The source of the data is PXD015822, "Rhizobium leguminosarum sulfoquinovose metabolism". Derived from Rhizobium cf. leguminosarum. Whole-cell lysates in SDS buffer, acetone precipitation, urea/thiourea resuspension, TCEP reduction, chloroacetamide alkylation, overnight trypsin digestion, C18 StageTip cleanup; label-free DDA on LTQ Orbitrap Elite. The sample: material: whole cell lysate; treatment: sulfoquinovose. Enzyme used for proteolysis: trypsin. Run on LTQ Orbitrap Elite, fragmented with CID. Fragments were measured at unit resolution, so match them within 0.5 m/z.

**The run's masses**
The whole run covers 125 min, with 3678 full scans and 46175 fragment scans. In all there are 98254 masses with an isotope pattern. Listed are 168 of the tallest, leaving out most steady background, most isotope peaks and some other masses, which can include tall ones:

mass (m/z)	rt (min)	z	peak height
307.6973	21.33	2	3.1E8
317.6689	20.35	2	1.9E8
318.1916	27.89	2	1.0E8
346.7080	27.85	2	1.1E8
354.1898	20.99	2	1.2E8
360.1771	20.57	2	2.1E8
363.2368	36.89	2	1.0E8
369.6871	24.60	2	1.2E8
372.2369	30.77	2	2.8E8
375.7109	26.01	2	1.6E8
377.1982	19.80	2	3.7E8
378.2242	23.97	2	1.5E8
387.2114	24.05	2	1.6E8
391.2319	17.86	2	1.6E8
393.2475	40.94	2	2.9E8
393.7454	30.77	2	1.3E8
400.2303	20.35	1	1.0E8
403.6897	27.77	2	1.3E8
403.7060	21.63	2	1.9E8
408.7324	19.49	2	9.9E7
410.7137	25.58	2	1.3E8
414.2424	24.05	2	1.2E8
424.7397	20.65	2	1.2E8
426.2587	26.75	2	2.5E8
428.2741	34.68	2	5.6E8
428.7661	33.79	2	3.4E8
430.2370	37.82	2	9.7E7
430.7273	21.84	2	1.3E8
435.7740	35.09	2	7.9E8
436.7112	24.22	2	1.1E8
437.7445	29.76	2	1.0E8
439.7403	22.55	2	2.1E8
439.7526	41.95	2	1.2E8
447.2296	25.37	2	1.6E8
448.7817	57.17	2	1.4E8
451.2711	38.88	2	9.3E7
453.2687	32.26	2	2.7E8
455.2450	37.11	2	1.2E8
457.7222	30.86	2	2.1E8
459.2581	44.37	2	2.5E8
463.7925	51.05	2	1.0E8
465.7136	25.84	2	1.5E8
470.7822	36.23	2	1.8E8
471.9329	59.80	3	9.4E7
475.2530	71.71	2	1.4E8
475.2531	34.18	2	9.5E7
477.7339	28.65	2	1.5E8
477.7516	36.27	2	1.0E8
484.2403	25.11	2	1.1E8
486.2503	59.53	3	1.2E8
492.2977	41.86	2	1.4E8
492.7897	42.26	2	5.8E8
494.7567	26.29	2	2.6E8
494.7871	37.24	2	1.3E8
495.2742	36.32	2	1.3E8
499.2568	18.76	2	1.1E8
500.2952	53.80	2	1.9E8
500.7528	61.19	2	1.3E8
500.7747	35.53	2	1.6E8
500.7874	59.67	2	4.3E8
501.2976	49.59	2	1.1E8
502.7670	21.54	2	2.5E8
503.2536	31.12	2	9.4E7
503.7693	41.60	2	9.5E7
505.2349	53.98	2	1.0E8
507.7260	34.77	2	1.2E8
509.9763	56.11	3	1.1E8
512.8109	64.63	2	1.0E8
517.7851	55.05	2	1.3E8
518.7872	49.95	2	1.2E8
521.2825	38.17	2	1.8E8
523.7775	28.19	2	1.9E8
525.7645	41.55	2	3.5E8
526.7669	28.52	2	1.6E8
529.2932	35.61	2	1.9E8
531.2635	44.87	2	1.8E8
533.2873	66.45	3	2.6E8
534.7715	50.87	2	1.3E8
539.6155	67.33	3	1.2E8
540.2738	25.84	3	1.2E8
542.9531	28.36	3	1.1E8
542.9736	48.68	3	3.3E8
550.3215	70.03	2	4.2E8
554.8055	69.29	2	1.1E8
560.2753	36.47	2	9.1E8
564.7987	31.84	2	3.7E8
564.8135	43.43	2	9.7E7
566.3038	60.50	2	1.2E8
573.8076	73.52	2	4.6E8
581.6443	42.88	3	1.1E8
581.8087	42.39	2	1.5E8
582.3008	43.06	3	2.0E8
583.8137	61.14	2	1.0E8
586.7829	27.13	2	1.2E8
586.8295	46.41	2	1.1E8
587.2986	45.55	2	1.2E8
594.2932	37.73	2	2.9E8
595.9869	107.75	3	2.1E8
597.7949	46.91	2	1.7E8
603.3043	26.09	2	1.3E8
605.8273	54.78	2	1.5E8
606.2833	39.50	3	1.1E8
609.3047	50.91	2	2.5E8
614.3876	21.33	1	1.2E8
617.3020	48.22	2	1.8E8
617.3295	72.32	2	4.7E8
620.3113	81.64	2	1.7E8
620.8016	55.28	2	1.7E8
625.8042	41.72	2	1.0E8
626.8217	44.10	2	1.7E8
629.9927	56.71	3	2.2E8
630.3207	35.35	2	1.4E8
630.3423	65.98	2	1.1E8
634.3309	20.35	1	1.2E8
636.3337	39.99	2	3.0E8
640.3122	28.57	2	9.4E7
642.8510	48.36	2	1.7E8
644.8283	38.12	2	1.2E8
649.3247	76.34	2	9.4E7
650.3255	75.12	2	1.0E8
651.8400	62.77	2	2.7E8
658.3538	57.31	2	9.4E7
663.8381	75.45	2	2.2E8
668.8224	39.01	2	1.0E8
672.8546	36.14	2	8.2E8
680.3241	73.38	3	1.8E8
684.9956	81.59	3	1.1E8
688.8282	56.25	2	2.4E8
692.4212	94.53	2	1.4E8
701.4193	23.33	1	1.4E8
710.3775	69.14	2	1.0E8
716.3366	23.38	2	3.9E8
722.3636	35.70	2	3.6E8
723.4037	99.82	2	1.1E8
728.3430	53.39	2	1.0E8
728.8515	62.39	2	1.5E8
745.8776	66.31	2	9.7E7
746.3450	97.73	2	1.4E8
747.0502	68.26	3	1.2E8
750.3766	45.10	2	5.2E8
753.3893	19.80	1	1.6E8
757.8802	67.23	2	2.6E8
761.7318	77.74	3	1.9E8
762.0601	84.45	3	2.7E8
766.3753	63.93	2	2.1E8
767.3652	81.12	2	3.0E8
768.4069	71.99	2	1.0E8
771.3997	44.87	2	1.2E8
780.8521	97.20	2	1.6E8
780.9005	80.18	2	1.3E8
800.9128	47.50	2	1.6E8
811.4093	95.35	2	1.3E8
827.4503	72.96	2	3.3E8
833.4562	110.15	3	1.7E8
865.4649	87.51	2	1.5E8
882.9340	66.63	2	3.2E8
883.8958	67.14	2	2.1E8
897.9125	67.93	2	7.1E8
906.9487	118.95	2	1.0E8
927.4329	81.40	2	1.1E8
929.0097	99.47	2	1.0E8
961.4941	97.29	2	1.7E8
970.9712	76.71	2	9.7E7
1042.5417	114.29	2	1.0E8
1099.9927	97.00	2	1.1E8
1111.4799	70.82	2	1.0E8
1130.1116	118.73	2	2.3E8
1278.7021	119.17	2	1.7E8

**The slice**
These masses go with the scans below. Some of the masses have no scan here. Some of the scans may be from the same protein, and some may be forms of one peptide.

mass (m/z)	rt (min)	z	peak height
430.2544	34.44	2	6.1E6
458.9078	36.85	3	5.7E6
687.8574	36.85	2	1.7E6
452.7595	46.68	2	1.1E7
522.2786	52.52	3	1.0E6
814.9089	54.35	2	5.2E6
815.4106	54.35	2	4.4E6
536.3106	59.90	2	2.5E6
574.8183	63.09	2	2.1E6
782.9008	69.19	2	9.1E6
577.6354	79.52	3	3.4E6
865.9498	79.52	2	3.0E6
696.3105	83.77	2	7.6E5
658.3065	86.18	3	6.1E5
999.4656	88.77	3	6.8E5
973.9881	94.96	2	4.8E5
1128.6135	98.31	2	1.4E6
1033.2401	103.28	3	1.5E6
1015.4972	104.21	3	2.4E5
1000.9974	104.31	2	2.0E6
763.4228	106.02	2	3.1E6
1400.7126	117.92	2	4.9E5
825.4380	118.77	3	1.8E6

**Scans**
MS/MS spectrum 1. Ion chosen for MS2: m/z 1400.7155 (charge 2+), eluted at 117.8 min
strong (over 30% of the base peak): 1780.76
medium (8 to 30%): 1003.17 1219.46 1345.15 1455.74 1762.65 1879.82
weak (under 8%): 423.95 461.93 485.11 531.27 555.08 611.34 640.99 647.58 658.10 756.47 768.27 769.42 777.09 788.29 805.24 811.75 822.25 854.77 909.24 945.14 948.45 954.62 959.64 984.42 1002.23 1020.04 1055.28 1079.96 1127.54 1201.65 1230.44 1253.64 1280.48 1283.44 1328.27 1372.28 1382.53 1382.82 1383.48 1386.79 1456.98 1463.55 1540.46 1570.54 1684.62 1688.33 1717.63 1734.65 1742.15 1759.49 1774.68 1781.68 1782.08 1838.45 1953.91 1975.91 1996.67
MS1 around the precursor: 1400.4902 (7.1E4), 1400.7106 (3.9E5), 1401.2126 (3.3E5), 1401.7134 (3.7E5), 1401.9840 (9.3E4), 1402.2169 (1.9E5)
Rank 1: FSQPYQGIVPLDGTTLEEIAGVYFR
Estimated probability: 0.90
Fragment annotation:
ion	m/z
y3	485.11
b9-H2O	1002.23
b9-NH3	1003.17
y22^2+	1219.46
b11	1230.44
y11-NH3	1280.48
y13	1455.74
y14	1570.54
b16	1717.63
y16-H2O	1762.65
y16	1780.76
y16 13C	1781.68
y17	1879.82

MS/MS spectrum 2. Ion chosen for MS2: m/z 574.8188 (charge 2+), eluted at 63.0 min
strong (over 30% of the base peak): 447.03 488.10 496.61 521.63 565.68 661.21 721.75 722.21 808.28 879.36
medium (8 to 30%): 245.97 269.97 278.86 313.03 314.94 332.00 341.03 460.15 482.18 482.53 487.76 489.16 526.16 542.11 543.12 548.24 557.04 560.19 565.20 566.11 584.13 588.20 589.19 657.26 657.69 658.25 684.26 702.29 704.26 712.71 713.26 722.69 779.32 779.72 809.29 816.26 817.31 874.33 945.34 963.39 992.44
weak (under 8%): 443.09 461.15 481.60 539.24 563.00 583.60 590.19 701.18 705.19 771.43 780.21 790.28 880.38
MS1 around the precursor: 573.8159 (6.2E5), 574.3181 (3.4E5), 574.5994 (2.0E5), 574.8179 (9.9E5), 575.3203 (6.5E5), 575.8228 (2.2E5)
Rank 1: GVLAFTIDQGK
Estimated probability: 0.99
Fragment annotation:
ion	m/z
b3	269.97
a4	313.03
y3	332.00
b4	341.03
y4	447.03
a5	460.15
b5	488.10
b5 13C	489.16
y9^2+	496.61
y5	560.19
precursor-H2O^2+	565.68
b6	589.19
b6 13C	590.19
y6	661.21
b7-H2O	684.26
b7	702.29
y7-H2O	790.28
y7	808.28
y7 13C	809.29
b8	817.31
y8	879.36
y8 13C	880.38
b9	945.34
y9	992.44

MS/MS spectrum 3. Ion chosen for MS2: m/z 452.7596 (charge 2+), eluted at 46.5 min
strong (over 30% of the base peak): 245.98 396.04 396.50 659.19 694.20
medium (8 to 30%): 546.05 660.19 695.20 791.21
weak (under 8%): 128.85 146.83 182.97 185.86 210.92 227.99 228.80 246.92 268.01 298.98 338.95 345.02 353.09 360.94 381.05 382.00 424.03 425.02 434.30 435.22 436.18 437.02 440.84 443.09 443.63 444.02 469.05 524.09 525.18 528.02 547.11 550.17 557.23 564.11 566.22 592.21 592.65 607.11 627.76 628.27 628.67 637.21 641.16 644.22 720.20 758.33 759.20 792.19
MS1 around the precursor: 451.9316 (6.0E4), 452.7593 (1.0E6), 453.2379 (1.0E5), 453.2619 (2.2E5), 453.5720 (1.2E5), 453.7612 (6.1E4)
Rank 1: LPGIYDVK
Estimated probability: 0.99
Fragment annotation:
ion	m/z
y1	146.83
a2	182.97
b2	210.92
y2-H2O	227.99
y2	245.98
a4	353.09
b4	381.05
b4 13C	382.00
y7^2+	396.04
precursor-H2O^2+	443.63
y4	524.09
y4 13C	525.18
y5	637.21
b6	659.19
b6 13C	660.19
y6	694.20
y6 13C	695.20
b7	758.33
y7	791.21
y7 13C	792.19

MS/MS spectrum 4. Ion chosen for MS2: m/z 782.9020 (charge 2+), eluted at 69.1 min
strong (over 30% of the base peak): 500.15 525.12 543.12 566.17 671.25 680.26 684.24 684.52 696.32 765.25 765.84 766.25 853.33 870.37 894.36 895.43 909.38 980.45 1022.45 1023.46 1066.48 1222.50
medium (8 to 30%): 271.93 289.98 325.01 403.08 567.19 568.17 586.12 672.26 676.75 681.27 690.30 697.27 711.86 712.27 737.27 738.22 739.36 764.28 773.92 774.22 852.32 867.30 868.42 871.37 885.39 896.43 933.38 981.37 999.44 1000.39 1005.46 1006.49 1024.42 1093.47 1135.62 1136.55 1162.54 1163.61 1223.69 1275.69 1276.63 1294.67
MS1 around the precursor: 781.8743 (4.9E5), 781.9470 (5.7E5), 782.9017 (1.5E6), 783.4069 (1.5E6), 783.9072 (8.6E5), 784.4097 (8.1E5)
Rank 1: AAAESLQLTNYLDR
Estimated probability: 0.99
Fragment annotation:
ion	m/z
y2	289.98
b4-H2O	325.01
y3	403.08
b6-H2O	525.12
b6	543.12
y4	566.17
y4 13C	567.19
b7	671.25
b7 13C	672.26
y5	680.26
y5 13C	681.27
y12^2+	711.86
y6-NH3	764.28
precursor-H2O^2+	773.92
b9-H2O	867.30
b9	885.39
y7	894.36
y7 13C	895.43
b10	999.44
b10 13C	1000.39
y8	1022.45
y8 13C	1023.46
y9	1135.62
y9 13C	1136.55
b11	1162.54
y10	1222.50
y10 13C	1223.69
b12	1275.69
b12 13C	1276.63

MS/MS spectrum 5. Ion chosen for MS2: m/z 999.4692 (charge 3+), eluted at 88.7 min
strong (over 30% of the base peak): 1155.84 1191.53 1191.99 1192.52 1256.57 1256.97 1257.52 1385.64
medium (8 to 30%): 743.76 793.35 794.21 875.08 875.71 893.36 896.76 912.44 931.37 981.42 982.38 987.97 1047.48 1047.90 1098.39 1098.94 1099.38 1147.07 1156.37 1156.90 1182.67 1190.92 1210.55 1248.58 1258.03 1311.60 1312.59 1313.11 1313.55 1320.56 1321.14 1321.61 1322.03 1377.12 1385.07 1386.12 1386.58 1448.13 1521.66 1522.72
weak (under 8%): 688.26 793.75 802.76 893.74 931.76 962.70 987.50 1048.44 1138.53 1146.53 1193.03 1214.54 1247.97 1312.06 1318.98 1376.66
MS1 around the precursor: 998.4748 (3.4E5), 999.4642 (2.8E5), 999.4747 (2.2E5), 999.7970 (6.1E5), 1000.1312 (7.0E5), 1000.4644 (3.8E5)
Rank 1: LNEQMADTTMIYVTHDQVEAMTLADR
Estimated probability: 0.90
Fragment annotation:
ion	m/z
y6-H2O	688.26
y13^2+	743.76
y14^2+	793.35
y15^2+ or b15^2+	875.08
y16^2+	931.37
y18^2+	1047.90
y19^2+	1098.39
y20^2+	1155.84
y21^2+	1191.53
y11 or b11	1248.58
y22^2+	1256.97
b23^2+	1318.98
y23^2+	1320.56
y24^2+	1385.07
y12	1385.64

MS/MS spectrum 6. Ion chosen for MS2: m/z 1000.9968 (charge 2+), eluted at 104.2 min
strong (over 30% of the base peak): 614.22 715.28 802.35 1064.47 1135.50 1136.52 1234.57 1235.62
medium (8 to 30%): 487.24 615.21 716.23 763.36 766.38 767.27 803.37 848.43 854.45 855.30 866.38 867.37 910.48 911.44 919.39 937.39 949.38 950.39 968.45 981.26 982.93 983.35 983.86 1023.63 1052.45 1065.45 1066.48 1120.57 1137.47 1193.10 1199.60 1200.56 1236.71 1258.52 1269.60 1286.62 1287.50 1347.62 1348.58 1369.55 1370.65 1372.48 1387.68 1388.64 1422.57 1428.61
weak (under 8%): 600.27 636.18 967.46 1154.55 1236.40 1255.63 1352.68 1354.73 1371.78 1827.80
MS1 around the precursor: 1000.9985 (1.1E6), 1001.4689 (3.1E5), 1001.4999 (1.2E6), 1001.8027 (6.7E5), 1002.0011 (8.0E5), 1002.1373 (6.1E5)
Rank 1: GDGPVDLLVADFSTPENVR
Estimated probability: 0.90
Fragment annotation:
ion	m/z
y5	614.22
y5 13C	615.21
b7-H2O	636.18
y6	715.28
y6 13C	716.23
b8	767.27
y7	802.35
y7 13C	803.37
b9-H2O	848.43
b9	866.38
b9 13C	867.37
b10-H2O	919.39
b10	937.39
y8	949.38
y8 13C	950.39
b11	1052.45
y9	1064.47
y9 13C	1065.45
y10	1135.50
y10 13C	1136.52
b12	1199.60
y11	1234.57
y11 13C	1235.62
a13	1258.52
b13	1286.62
b13 13C	1287.50
y12	1347.62
y12 13C	1348.58
b14-H2O	1369.55
b14-H2O 13C	1370.65
b14	1387.68
b14 13C	1388.64

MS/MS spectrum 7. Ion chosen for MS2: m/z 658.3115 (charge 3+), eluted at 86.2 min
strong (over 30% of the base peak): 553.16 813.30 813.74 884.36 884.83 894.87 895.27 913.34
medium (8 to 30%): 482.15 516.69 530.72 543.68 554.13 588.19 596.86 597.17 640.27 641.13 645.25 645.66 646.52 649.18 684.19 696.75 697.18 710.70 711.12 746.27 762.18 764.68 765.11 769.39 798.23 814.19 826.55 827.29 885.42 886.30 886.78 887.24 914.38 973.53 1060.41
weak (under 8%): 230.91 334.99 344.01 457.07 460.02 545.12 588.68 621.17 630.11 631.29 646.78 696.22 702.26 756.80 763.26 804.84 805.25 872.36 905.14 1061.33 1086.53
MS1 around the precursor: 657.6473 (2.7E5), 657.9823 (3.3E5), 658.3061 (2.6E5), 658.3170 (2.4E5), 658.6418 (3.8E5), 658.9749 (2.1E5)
Rank 1: ALYPHMTVFDNMAFGMK
Estimated probability: 0.90
Fragment annotation:
ion	m/z
y3	334.99
y4	482.15
y9^2+ or b9^2+	530.72
y5	553.16
y5 13C	554.13
b10^2+	588.19
y15^3+	596.86
b11^2+	645.25
y6	684.19
y12^2+	696.75
b12^2+	711.12
b13^2+	746.27
y13^2+	764.68
y7	798.23
y14^2+	813.30
y15^2+	895.27
b8 or y8	913.34
b9 or y9	1060.41

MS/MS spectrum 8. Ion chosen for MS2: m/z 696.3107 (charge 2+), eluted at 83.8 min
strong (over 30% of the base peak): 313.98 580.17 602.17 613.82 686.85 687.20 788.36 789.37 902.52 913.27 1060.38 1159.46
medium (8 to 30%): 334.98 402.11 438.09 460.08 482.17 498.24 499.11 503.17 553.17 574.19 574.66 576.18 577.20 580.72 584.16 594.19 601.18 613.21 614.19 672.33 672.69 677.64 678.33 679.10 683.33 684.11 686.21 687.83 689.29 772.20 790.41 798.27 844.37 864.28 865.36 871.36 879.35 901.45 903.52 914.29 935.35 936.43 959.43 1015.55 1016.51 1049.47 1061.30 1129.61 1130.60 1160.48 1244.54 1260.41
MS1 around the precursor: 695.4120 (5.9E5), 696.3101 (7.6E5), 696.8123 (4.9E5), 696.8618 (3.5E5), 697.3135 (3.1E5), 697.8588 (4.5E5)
Compared with scan 7, this peptide measures about 581.31 Da lighter. The peaks in common include that scan's y3, y4, y5, y6 and y7.
Rank 1: MTVFDNMAFGMK
Estimated probability: 0.99
Fragment annotation:
ion	m/z
y3	334.98
y4	482.17
y5	553.17
b5-H2O	576.18
y10^2+	580.17
b5	594.19
y6	684.11
precursor-H2O^2+	687.20
y7	798.27
y8	913.27
y8 13C	914.29
y9	1060.38
y9 13C	1061.30
y10	1159.46
y10 13C	1160.48
y11	1260.41

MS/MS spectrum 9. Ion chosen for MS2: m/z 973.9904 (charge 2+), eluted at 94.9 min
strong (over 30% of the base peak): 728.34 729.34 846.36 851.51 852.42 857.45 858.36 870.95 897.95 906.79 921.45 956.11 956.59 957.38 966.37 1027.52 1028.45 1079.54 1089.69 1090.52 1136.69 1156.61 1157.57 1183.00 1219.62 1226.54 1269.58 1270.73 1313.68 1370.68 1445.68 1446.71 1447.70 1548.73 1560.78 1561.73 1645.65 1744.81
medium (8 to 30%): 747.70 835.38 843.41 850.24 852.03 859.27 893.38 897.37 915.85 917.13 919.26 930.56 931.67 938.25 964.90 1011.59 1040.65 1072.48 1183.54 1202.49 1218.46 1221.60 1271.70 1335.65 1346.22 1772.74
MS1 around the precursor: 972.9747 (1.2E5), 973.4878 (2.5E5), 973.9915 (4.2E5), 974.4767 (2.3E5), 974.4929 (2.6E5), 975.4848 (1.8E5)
Rank 1: none found

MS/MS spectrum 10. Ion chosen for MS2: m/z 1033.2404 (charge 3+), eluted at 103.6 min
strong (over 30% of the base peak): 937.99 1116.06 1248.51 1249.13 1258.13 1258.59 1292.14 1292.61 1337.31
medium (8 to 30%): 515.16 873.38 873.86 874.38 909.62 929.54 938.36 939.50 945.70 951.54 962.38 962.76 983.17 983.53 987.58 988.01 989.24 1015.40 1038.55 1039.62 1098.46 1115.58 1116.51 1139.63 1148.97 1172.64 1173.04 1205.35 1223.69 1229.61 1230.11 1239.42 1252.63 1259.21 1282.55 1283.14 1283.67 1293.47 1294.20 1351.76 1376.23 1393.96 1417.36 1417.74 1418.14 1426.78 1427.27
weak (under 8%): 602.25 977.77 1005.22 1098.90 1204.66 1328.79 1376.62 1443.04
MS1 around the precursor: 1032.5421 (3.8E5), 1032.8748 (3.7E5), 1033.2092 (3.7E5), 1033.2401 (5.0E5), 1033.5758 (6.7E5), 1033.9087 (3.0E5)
Rank 1: IVVLSAGNIEQVGAPLDLYERPAN[Deamidated]LFVAK
Estimated probability: 0.70
Fragment annotation:
ion	m/z
y15^2+	873.86
y16^2+	909.62
y17^2+	937.99
y27^3+	962.76
y18^2+	987.58
y20^2+	1116.06
y21^2+	1172.64
b12	1223.69
y22^2+	1229.61
y23-H2O^2+	1249.13
y23^2+	1258.13
y25^2+	1337.31
b14	1351.76
y26^2+	1393.96
y27^2+	1443.04

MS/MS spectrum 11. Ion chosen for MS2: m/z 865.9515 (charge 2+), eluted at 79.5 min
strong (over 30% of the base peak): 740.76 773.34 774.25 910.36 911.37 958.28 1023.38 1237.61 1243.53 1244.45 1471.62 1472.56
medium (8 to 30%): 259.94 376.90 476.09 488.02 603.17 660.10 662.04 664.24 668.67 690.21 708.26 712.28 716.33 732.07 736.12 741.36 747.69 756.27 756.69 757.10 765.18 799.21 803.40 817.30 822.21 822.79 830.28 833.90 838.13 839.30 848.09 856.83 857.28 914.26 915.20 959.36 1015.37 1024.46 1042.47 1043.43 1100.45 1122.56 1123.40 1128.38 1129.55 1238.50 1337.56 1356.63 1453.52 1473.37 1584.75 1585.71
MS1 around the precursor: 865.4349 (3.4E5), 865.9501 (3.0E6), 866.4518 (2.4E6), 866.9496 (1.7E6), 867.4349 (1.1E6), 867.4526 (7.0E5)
Rank 1: SYGSVDVLHGIDLDIK
Estimated probability: 0.99
Fragment annotation:
ion	m/z
y2	259.94
b5-H2O	476.09
y5	603.17
y12^2+	668.67
b7-H2O	690.21
b7	708.26
y13^2+	712.28
y6	716.33
y14^2+	740.76
y7-NH3	756.27
y7	773.34
y7 13C	774.25
precursor-H2O^2+	856.83
y8	910.36
y8 13C	911.37
b9	958.28
b9 13C	959.36
b10	1015.37
y9	1023.38
y9 13C	1024.46
a11	1100.45
y10	1122.56
y10 13C	1123.40
b11	1128.38
b11 13C	1129.55
y11	1237.61
y11 13C	1238.50
b12	1243.53
b12 13C	1244.45
b13	1356.63
b14-H2O	1453.52
b14	1471.62
b14 13C	1472.56
b15	1584.75
b15 13C	1585.71

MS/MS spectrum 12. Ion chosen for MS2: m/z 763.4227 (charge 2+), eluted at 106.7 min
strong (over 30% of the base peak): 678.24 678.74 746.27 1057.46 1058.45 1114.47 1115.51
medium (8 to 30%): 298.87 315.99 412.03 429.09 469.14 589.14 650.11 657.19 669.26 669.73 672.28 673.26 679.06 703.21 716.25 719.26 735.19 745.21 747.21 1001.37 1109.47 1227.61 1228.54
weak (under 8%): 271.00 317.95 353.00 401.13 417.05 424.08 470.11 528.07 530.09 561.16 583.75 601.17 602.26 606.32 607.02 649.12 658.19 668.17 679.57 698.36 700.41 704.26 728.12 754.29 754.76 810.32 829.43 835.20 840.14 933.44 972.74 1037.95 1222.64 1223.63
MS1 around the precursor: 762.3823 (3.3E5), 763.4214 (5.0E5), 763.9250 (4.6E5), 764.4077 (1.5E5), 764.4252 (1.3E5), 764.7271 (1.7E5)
Rank 1: AVQLGPMLDAILER
Estimated probability: 0.99
Fragment annotation:
ion	m/z
a3	271.00
b4	412.03
y3	417.05
b5	469.14
b5 13C	470.11
y4	530.09
y5	601.17
a7 or y12-H2O^2+	669.26
y12^2+	678.24
y6-H2O	698.36
y6	716.25
precursor-H2O^2+	754.29
b8	810.32
y7	829.43
y9	1057.46
y9 13C	1058.45
b11	1109.47
y10	1114.47
y10 13C	1115.51
b12	1222.64
b12 13C	1223.63
y11	1227.61
y11 13C	1228.54

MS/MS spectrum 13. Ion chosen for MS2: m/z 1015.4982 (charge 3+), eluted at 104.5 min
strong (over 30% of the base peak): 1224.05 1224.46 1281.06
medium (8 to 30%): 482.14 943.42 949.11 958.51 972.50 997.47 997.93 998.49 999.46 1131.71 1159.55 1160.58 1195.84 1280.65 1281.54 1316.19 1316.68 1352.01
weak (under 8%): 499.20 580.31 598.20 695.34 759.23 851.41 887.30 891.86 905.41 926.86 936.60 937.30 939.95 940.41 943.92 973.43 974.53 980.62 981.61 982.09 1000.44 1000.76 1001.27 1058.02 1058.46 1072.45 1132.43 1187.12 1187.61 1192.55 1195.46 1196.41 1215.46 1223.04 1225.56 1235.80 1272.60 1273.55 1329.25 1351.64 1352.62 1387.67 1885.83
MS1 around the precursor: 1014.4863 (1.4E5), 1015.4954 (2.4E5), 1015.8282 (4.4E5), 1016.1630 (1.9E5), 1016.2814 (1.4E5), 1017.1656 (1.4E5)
Rank 1: AEAAAALGQFDFAGDDHVVPFQVEGLDVR
Estimated probability: 0.90
Fragment annotation:
ion	m/z
b7	598.20
y17^2+	926.86
b19^2+	943.42
y27^3+	949.11
y18^2+	1000.76
y19^2+	1058.02
y20^2+	1131.71
y10	1159.55
y10 13C	1160.58
b12	1192.55
y21^2+	1195.84
y22^2+	1224.05
y23^2+	1281.06
y24^2+	1316.19
y25^2+	1352.01
b19	1885.83

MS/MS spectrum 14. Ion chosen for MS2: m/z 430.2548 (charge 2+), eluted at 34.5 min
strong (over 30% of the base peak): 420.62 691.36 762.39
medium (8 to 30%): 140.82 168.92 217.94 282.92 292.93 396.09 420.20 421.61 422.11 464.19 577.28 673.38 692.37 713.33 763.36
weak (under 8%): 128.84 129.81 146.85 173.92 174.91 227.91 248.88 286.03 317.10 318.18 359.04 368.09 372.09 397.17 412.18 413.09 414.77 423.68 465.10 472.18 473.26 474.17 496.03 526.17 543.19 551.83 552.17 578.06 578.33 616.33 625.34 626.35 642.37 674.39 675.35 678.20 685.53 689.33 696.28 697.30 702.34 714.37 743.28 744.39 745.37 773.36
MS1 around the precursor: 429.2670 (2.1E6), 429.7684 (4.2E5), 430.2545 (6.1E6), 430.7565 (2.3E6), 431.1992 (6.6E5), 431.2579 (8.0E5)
Rank 1: PANLFVAK
Estimated probability: 0.99
Fragment annotation:
ion	m/z
b2	168.92
y2	217.94
b3	282.92
y3	317.10
b4	396.09
b4 13C	397.17
precursor-NH3^2+	422.11
y4	464.19
y4 13C	465.10
b5-NH3	526.17
b5	543.19
y5	577.28
b6-NH3	625.34
b6	642.37
y6	691.36
y6 13C	692.37
b7-NH3	696.28
b7-NH3 13C	697.30
b7	713.33
b7 13C	714.37
y7-H2O	744.39
y7	762.39
y7 13C	763.36

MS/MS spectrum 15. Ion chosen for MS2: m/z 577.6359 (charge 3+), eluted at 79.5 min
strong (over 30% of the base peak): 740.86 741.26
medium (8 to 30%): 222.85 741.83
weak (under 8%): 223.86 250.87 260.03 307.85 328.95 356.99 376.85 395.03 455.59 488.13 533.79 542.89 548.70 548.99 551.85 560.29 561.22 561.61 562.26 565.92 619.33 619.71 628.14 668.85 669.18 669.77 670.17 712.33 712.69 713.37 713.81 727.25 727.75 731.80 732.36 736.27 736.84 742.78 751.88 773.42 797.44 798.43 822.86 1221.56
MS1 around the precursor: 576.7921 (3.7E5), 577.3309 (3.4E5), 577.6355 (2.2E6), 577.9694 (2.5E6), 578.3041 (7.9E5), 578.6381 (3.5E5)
Same neutral mass as scan 11, at another charge and at about the same time. Shared peaks include that scan's y2, y13^2+ and y14^2+.
Rank 1: SYGSVDVLHGIDLDIK
Estimated probability: 0.99
Fragment annotation:
ion	m/z
a2	222.85
y2	260.03
y11^2+	619.71
y12^2+	669.18
y13^2+	712.33
y14-H2O^2+	731.80
b14^2+	736.27
y14^2+	740.86

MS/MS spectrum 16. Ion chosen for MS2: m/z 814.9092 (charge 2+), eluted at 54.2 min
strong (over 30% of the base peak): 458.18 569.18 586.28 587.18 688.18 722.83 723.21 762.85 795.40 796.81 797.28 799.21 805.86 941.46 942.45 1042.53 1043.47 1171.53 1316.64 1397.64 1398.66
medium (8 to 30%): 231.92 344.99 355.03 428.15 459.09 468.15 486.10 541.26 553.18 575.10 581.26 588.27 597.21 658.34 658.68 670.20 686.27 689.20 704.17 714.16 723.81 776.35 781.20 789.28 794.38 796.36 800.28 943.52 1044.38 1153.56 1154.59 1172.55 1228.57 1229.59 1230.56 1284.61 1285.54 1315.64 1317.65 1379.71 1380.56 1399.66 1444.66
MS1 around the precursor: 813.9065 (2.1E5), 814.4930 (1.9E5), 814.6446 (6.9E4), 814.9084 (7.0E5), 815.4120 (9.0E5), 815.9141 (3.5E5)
Rank 1: AIESGETEPEQLLGR
Estimated probability: 0.99
Fragment annotation:
ion	m/z
b5 or y4	458.18
b6-H2O	569.18
y5	586.28
y12^2+	658.34
b7-H2O	670.20
b7	688.18
b7 13C	689.20
y13^2+	723.21
a8	789.28
y7-H2O	794.38
y7-NH3	795.40
y7-NH3 13C	796.36
precursor-H2O^2+	805.86
y8	941.46
y8 13C	942.45
y9	1042.53
y10-H2O or b11-H2O	1153.56
y10	1171.53
y10 13C	1172.55
y11	1228.57
b12	1284.61
y12	1315.64
b13-H2O	1379.71
b13-H2O 13C	1380.56
b13	1397.64
b13 13C	1398.66
y13	1444.66

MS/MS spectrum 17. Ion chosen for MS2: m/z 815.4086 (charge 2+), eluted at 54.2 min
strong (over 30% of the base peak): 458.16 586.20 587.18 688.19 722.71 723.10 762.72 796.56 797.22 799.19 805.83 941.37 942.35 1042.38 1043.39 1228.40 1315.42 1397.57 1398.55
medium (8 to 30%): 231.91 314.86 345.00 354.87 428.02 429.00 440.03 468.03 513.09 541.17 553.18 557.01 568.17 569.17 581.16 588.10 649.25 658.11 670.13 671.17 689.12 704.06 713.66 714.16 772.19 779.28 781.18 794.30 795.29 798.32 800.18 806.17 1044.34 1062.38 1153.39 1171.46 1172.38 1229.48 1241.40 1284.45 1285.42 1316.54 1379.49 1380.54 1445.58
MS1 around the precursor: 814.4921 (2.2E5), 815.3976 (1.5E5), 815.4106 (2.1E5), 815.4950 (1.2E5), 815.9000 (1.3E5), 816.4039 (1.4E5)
Rank 1: AIESGETEPEQLLGR at M+1
Estimated probability: 0.99
Fragment annotation:
ion	m/z
y2	231.91
y3	345.00
b5-H2O	440.03
y4	458.16
y5-H2O	568.17
b6-H2O or y5-NH3	569.17
y5	586.20
y12^2+	658.11
b7-H2O	670.13
b7-H2O 13C	671.17
b7	688.19
b7 13C	689.12
y13^2+	723.10
y14^2+	779.28
y7-H2O	794.30
y7-NH3	795.29
b8-H2O	799.19
b8-H2O 13C	800.18
precursor-H2O^2+	805.83
y8	941.37
y8 13C	942.35
y9	1042.38
b11-H2O	1153.39
y10	1171.46
y10 13C	1172.38
y11	1228.40
y11 13C	1229.48
b12	1284.45
y12	1315.42
y12 13C	1316.54
b13-H2O	1379.49
b13	1397.57
b13 13C	1398.55

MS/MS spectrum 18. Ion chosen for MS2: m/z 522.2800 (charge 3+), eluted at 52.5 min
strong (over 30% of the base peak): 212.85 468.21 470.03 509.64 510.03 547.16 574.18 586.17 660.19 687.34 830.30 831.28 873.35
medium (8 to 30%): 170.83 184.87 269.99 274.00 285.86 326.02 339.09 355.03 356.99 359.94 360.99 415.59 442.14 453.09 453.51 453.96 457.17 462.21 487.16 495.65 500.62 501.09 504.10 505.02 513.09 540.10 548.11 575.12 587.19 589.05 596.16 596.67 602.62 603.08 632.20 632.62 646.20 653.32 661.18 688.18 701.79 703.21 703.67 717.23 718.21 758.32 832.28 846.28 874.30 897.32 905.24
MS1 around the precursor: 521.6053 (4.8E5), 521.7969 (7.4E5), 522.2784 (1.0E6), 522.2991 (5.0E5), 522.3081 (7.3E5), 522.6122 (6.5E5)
Rank 1: no reliable match

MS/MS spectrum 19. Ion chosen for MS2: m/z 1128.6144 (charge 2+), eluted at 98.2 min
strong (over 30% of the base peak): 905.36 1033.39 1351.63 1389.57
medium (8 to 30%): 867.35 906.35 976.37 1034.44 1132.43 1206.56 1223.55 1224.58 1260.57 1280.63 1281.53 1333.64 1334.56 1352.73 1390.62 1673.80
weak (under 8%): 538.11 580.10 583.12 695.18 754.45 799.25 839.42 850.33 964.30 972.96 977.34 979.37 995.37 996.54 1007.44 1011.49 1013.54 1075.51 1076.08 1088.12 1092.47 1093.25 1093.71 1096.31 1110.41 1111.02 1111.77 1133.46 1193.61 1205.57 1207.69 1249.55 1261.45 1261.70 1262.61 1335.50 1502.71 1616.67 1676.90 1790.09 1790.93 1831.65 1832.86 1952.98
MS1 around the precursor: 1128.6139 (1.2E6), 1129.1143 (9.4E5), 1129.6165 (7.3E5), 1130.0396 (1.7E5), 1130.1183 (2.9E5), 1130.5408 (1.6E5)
Rank 1: IVVLSAGNIEQVGAPLDLYER
Estimated probability: 0.99
Fragment annotation:
ion	m/z
y4	580.10
b6	583.12
y5	695.18
b8	754.45
a9	839.42
b9-NH3	850.33
b9	867.35
y7	905.36
y7 13C	906.35
y18^2+	972.96
y8	976.37
y8 13C	977.34
b10-NH3	979.37
b10	996.54
y9	1033.39
y9 13C	1034.44
y10	1132.43
y10 13C	1133.46
b12-H2O	1205.57
b12-NH3	1206.56
b12-NH3 13C	1207.69
b12	1223.55
b12 13C	1224.58
y11	1260.57
y11 13C	1261.45
b13	1280.63
b13 13C	1281.53
b14-H2O	1333.64
b14	1351.63
b14 13C	1352.73
y12	1389.57
y12 13C	1390.62
y13	1502.71
y14	1616.67
y15	1673.80
b17	1676.90
y17	1831.65
b19	1952.98

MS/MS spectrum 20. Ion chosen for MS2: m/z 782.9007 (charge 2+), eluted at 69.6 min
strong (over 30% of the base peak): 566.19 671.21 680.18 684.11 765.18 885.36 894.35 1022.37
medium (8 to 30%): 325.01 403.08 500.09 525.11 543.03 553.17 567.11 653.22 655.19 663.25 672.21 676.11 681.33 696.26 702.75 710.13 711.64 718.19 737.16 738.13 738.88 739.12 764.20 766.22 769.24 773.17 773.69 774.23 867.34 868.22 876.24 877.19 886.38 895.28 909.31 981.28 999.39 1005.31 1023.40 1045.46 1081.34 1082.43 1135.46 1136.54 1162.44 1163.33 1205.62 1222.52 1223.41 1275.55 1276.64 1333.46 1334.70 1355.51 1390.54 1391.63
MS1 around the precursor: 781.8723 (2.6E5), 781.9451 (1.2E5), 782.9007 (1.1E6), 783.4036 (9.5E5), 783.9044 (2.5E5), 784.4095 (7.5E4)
Same precursor as scan 4. The peaks in common include scan 4's b12, y3, y4, y5, y7, y8, y9 and y10.
Rank 1: AAAESLQLTNYLDR
Estimated probability: 0.99
Fragment annotation:
ion	m/z
b4-H2O	325.01
y3	403.08
b6-H2O	525.11
b6	543.03
y4	566.19
y4 13C	567.11
b7-H2O	653.22
b7	671.21
b7 13C	672.21
y5	680.18
y5 13C	681.33
y6-NH3	764.20
precursor-H2O^2+	773.69
b9-H2O	867.34
b9-H2O 13C	868.22
b9	885.36
b9 13C	886.38
y7	894.35
y7 13C	895.28
b10	999.39
y8	1022.37
y8 13C	1023.40
y9	1135.46
y9 13C	1136.54
b11	1162.44
b11 13C	1163.33
y10	1222.52
y10 13C	1223.41
b12	1275.55
b12 13C	1276.64
b13	1390.54
b13 13C	1391.63

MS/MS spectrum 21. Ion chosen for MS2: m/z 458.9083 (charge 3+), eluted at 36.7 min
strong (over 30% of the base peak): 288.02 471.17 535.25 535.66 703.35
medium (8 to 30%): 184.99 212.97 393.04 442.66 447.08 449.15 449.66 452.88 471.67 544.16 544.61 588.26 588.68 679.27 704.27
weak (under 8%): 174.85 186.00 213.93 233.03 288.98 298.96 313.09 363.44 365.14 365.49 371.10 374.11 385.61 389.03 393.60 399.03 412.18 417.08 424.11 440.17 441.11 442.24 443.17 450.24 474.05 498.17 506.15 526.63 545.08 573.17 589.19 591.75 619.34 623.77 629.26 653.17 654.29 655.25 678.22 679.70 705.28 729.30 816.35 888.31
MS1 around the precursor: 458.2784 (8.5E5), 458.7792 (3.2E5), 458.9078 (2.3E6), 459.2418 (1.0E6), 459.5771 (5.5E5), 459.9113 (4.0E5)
Rank 1: QASFGVRPEDLR
Estimated probability: 0.99
Fragment annotation:
ion	m/z
y2	288.02
y6^2+ or y10^3+	393.04
b4-NH3	417.08
y7^2+	442.66
precursor-H2O^3+	452.88
y8^2+	471.17
b10-H2O^2+	535.25
b10^2+	544.16
y10^2+	588.26
y5	629.26

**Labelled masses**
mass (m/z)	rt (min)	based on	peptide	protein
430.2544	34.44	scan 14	PANLFVAK	ugpC
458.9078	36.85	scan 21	QASFGVRPEDLR	ugpC
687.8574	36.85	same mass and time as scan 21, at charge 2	QASFGVRPEDLR	ugpC
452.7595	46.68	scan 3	LPGIYDVK	ugpC
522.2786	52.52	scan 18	not assigned	-
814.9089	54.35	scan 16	AIESGETEPEQLLGR	Hsp33 family molecular chaperone (A0A7Y2W925)
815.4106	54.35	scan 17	AIESGETEPEQLLGR at M+1	Hsp33 family molecular chaperone (A0A7Y2W925)
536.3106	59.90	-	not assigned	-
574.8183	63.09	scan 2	GVLAFTIDQGK	Hsp33 family molecular chaperone (A0A7Y2W925)
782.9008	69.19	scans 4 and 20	AAAESLQLTNYLDR	ugpC
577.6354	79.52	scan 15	SYGSVDVLHGIDLDIK	ugpC
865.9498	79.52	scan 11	SYGSVDVLHGIDLDIK	ugpC
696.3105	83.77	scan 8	MTVFDNMAFGMK	ugpC
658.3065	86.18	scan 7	ALYPHMTVFDNMAFGMK	ugpC
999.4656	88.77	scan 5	LNEQMADTTMIYVTHDQVEAMTLADR	ugpC
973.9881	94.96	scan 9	not assigned	-
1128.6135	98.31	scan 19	IVVLSAGNIEQVGAPLDLYER	ugpC
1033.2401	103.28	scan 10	IVVLSAGNIEQVGAPLDLYERPAN[Deamidated]LFVAK (uncertain)	ugpC, if the peptide is right
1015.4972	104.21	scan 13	AEAAAALGQFDFAGDDHVVPFQVEGLDVR	Hsp33 family molecular chaperone (A0A7Y2W925)
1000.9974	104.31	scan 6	GDGPVDLLVADFSTPENVR	Hsp33 family molecular chaperone (A0A7Y2W925)
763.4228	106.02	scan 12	AVQLGPMLDAILER	Hsp33 family molecular chaperone (A0A7Y2W925)
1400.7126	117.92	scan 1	FSQPYQGIVPLDGTTLEEIAGVYFR	Hsp33 family molecular chaperone (A0A7Y2W925)
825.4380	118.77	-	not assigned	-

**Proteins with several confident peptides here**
- Scans 1, 2, 6, 12, 13, 16 and 17: 6 peptides of Hsp33 family molecular chaperone (HLI17_33615, A0A7Y2W925, Rhizobium laguerreae). These scans cover residues 2-30, 33-46, 83-101 and 114-164 of its 330 residues.
- Scans 3, 4, 5, 7, 8, 11, 14, 15, 19, 20 and 21: 9 peptides of ABC transporter ATP-binding protein (ugpC, A0A179BGM6, Rhizobium leguminosarum). These scans cover residues 12-27, 85-101, 116-129, 179-233, 278-289 and 329-336 of its 362 residues. Scan 10 may belong here too.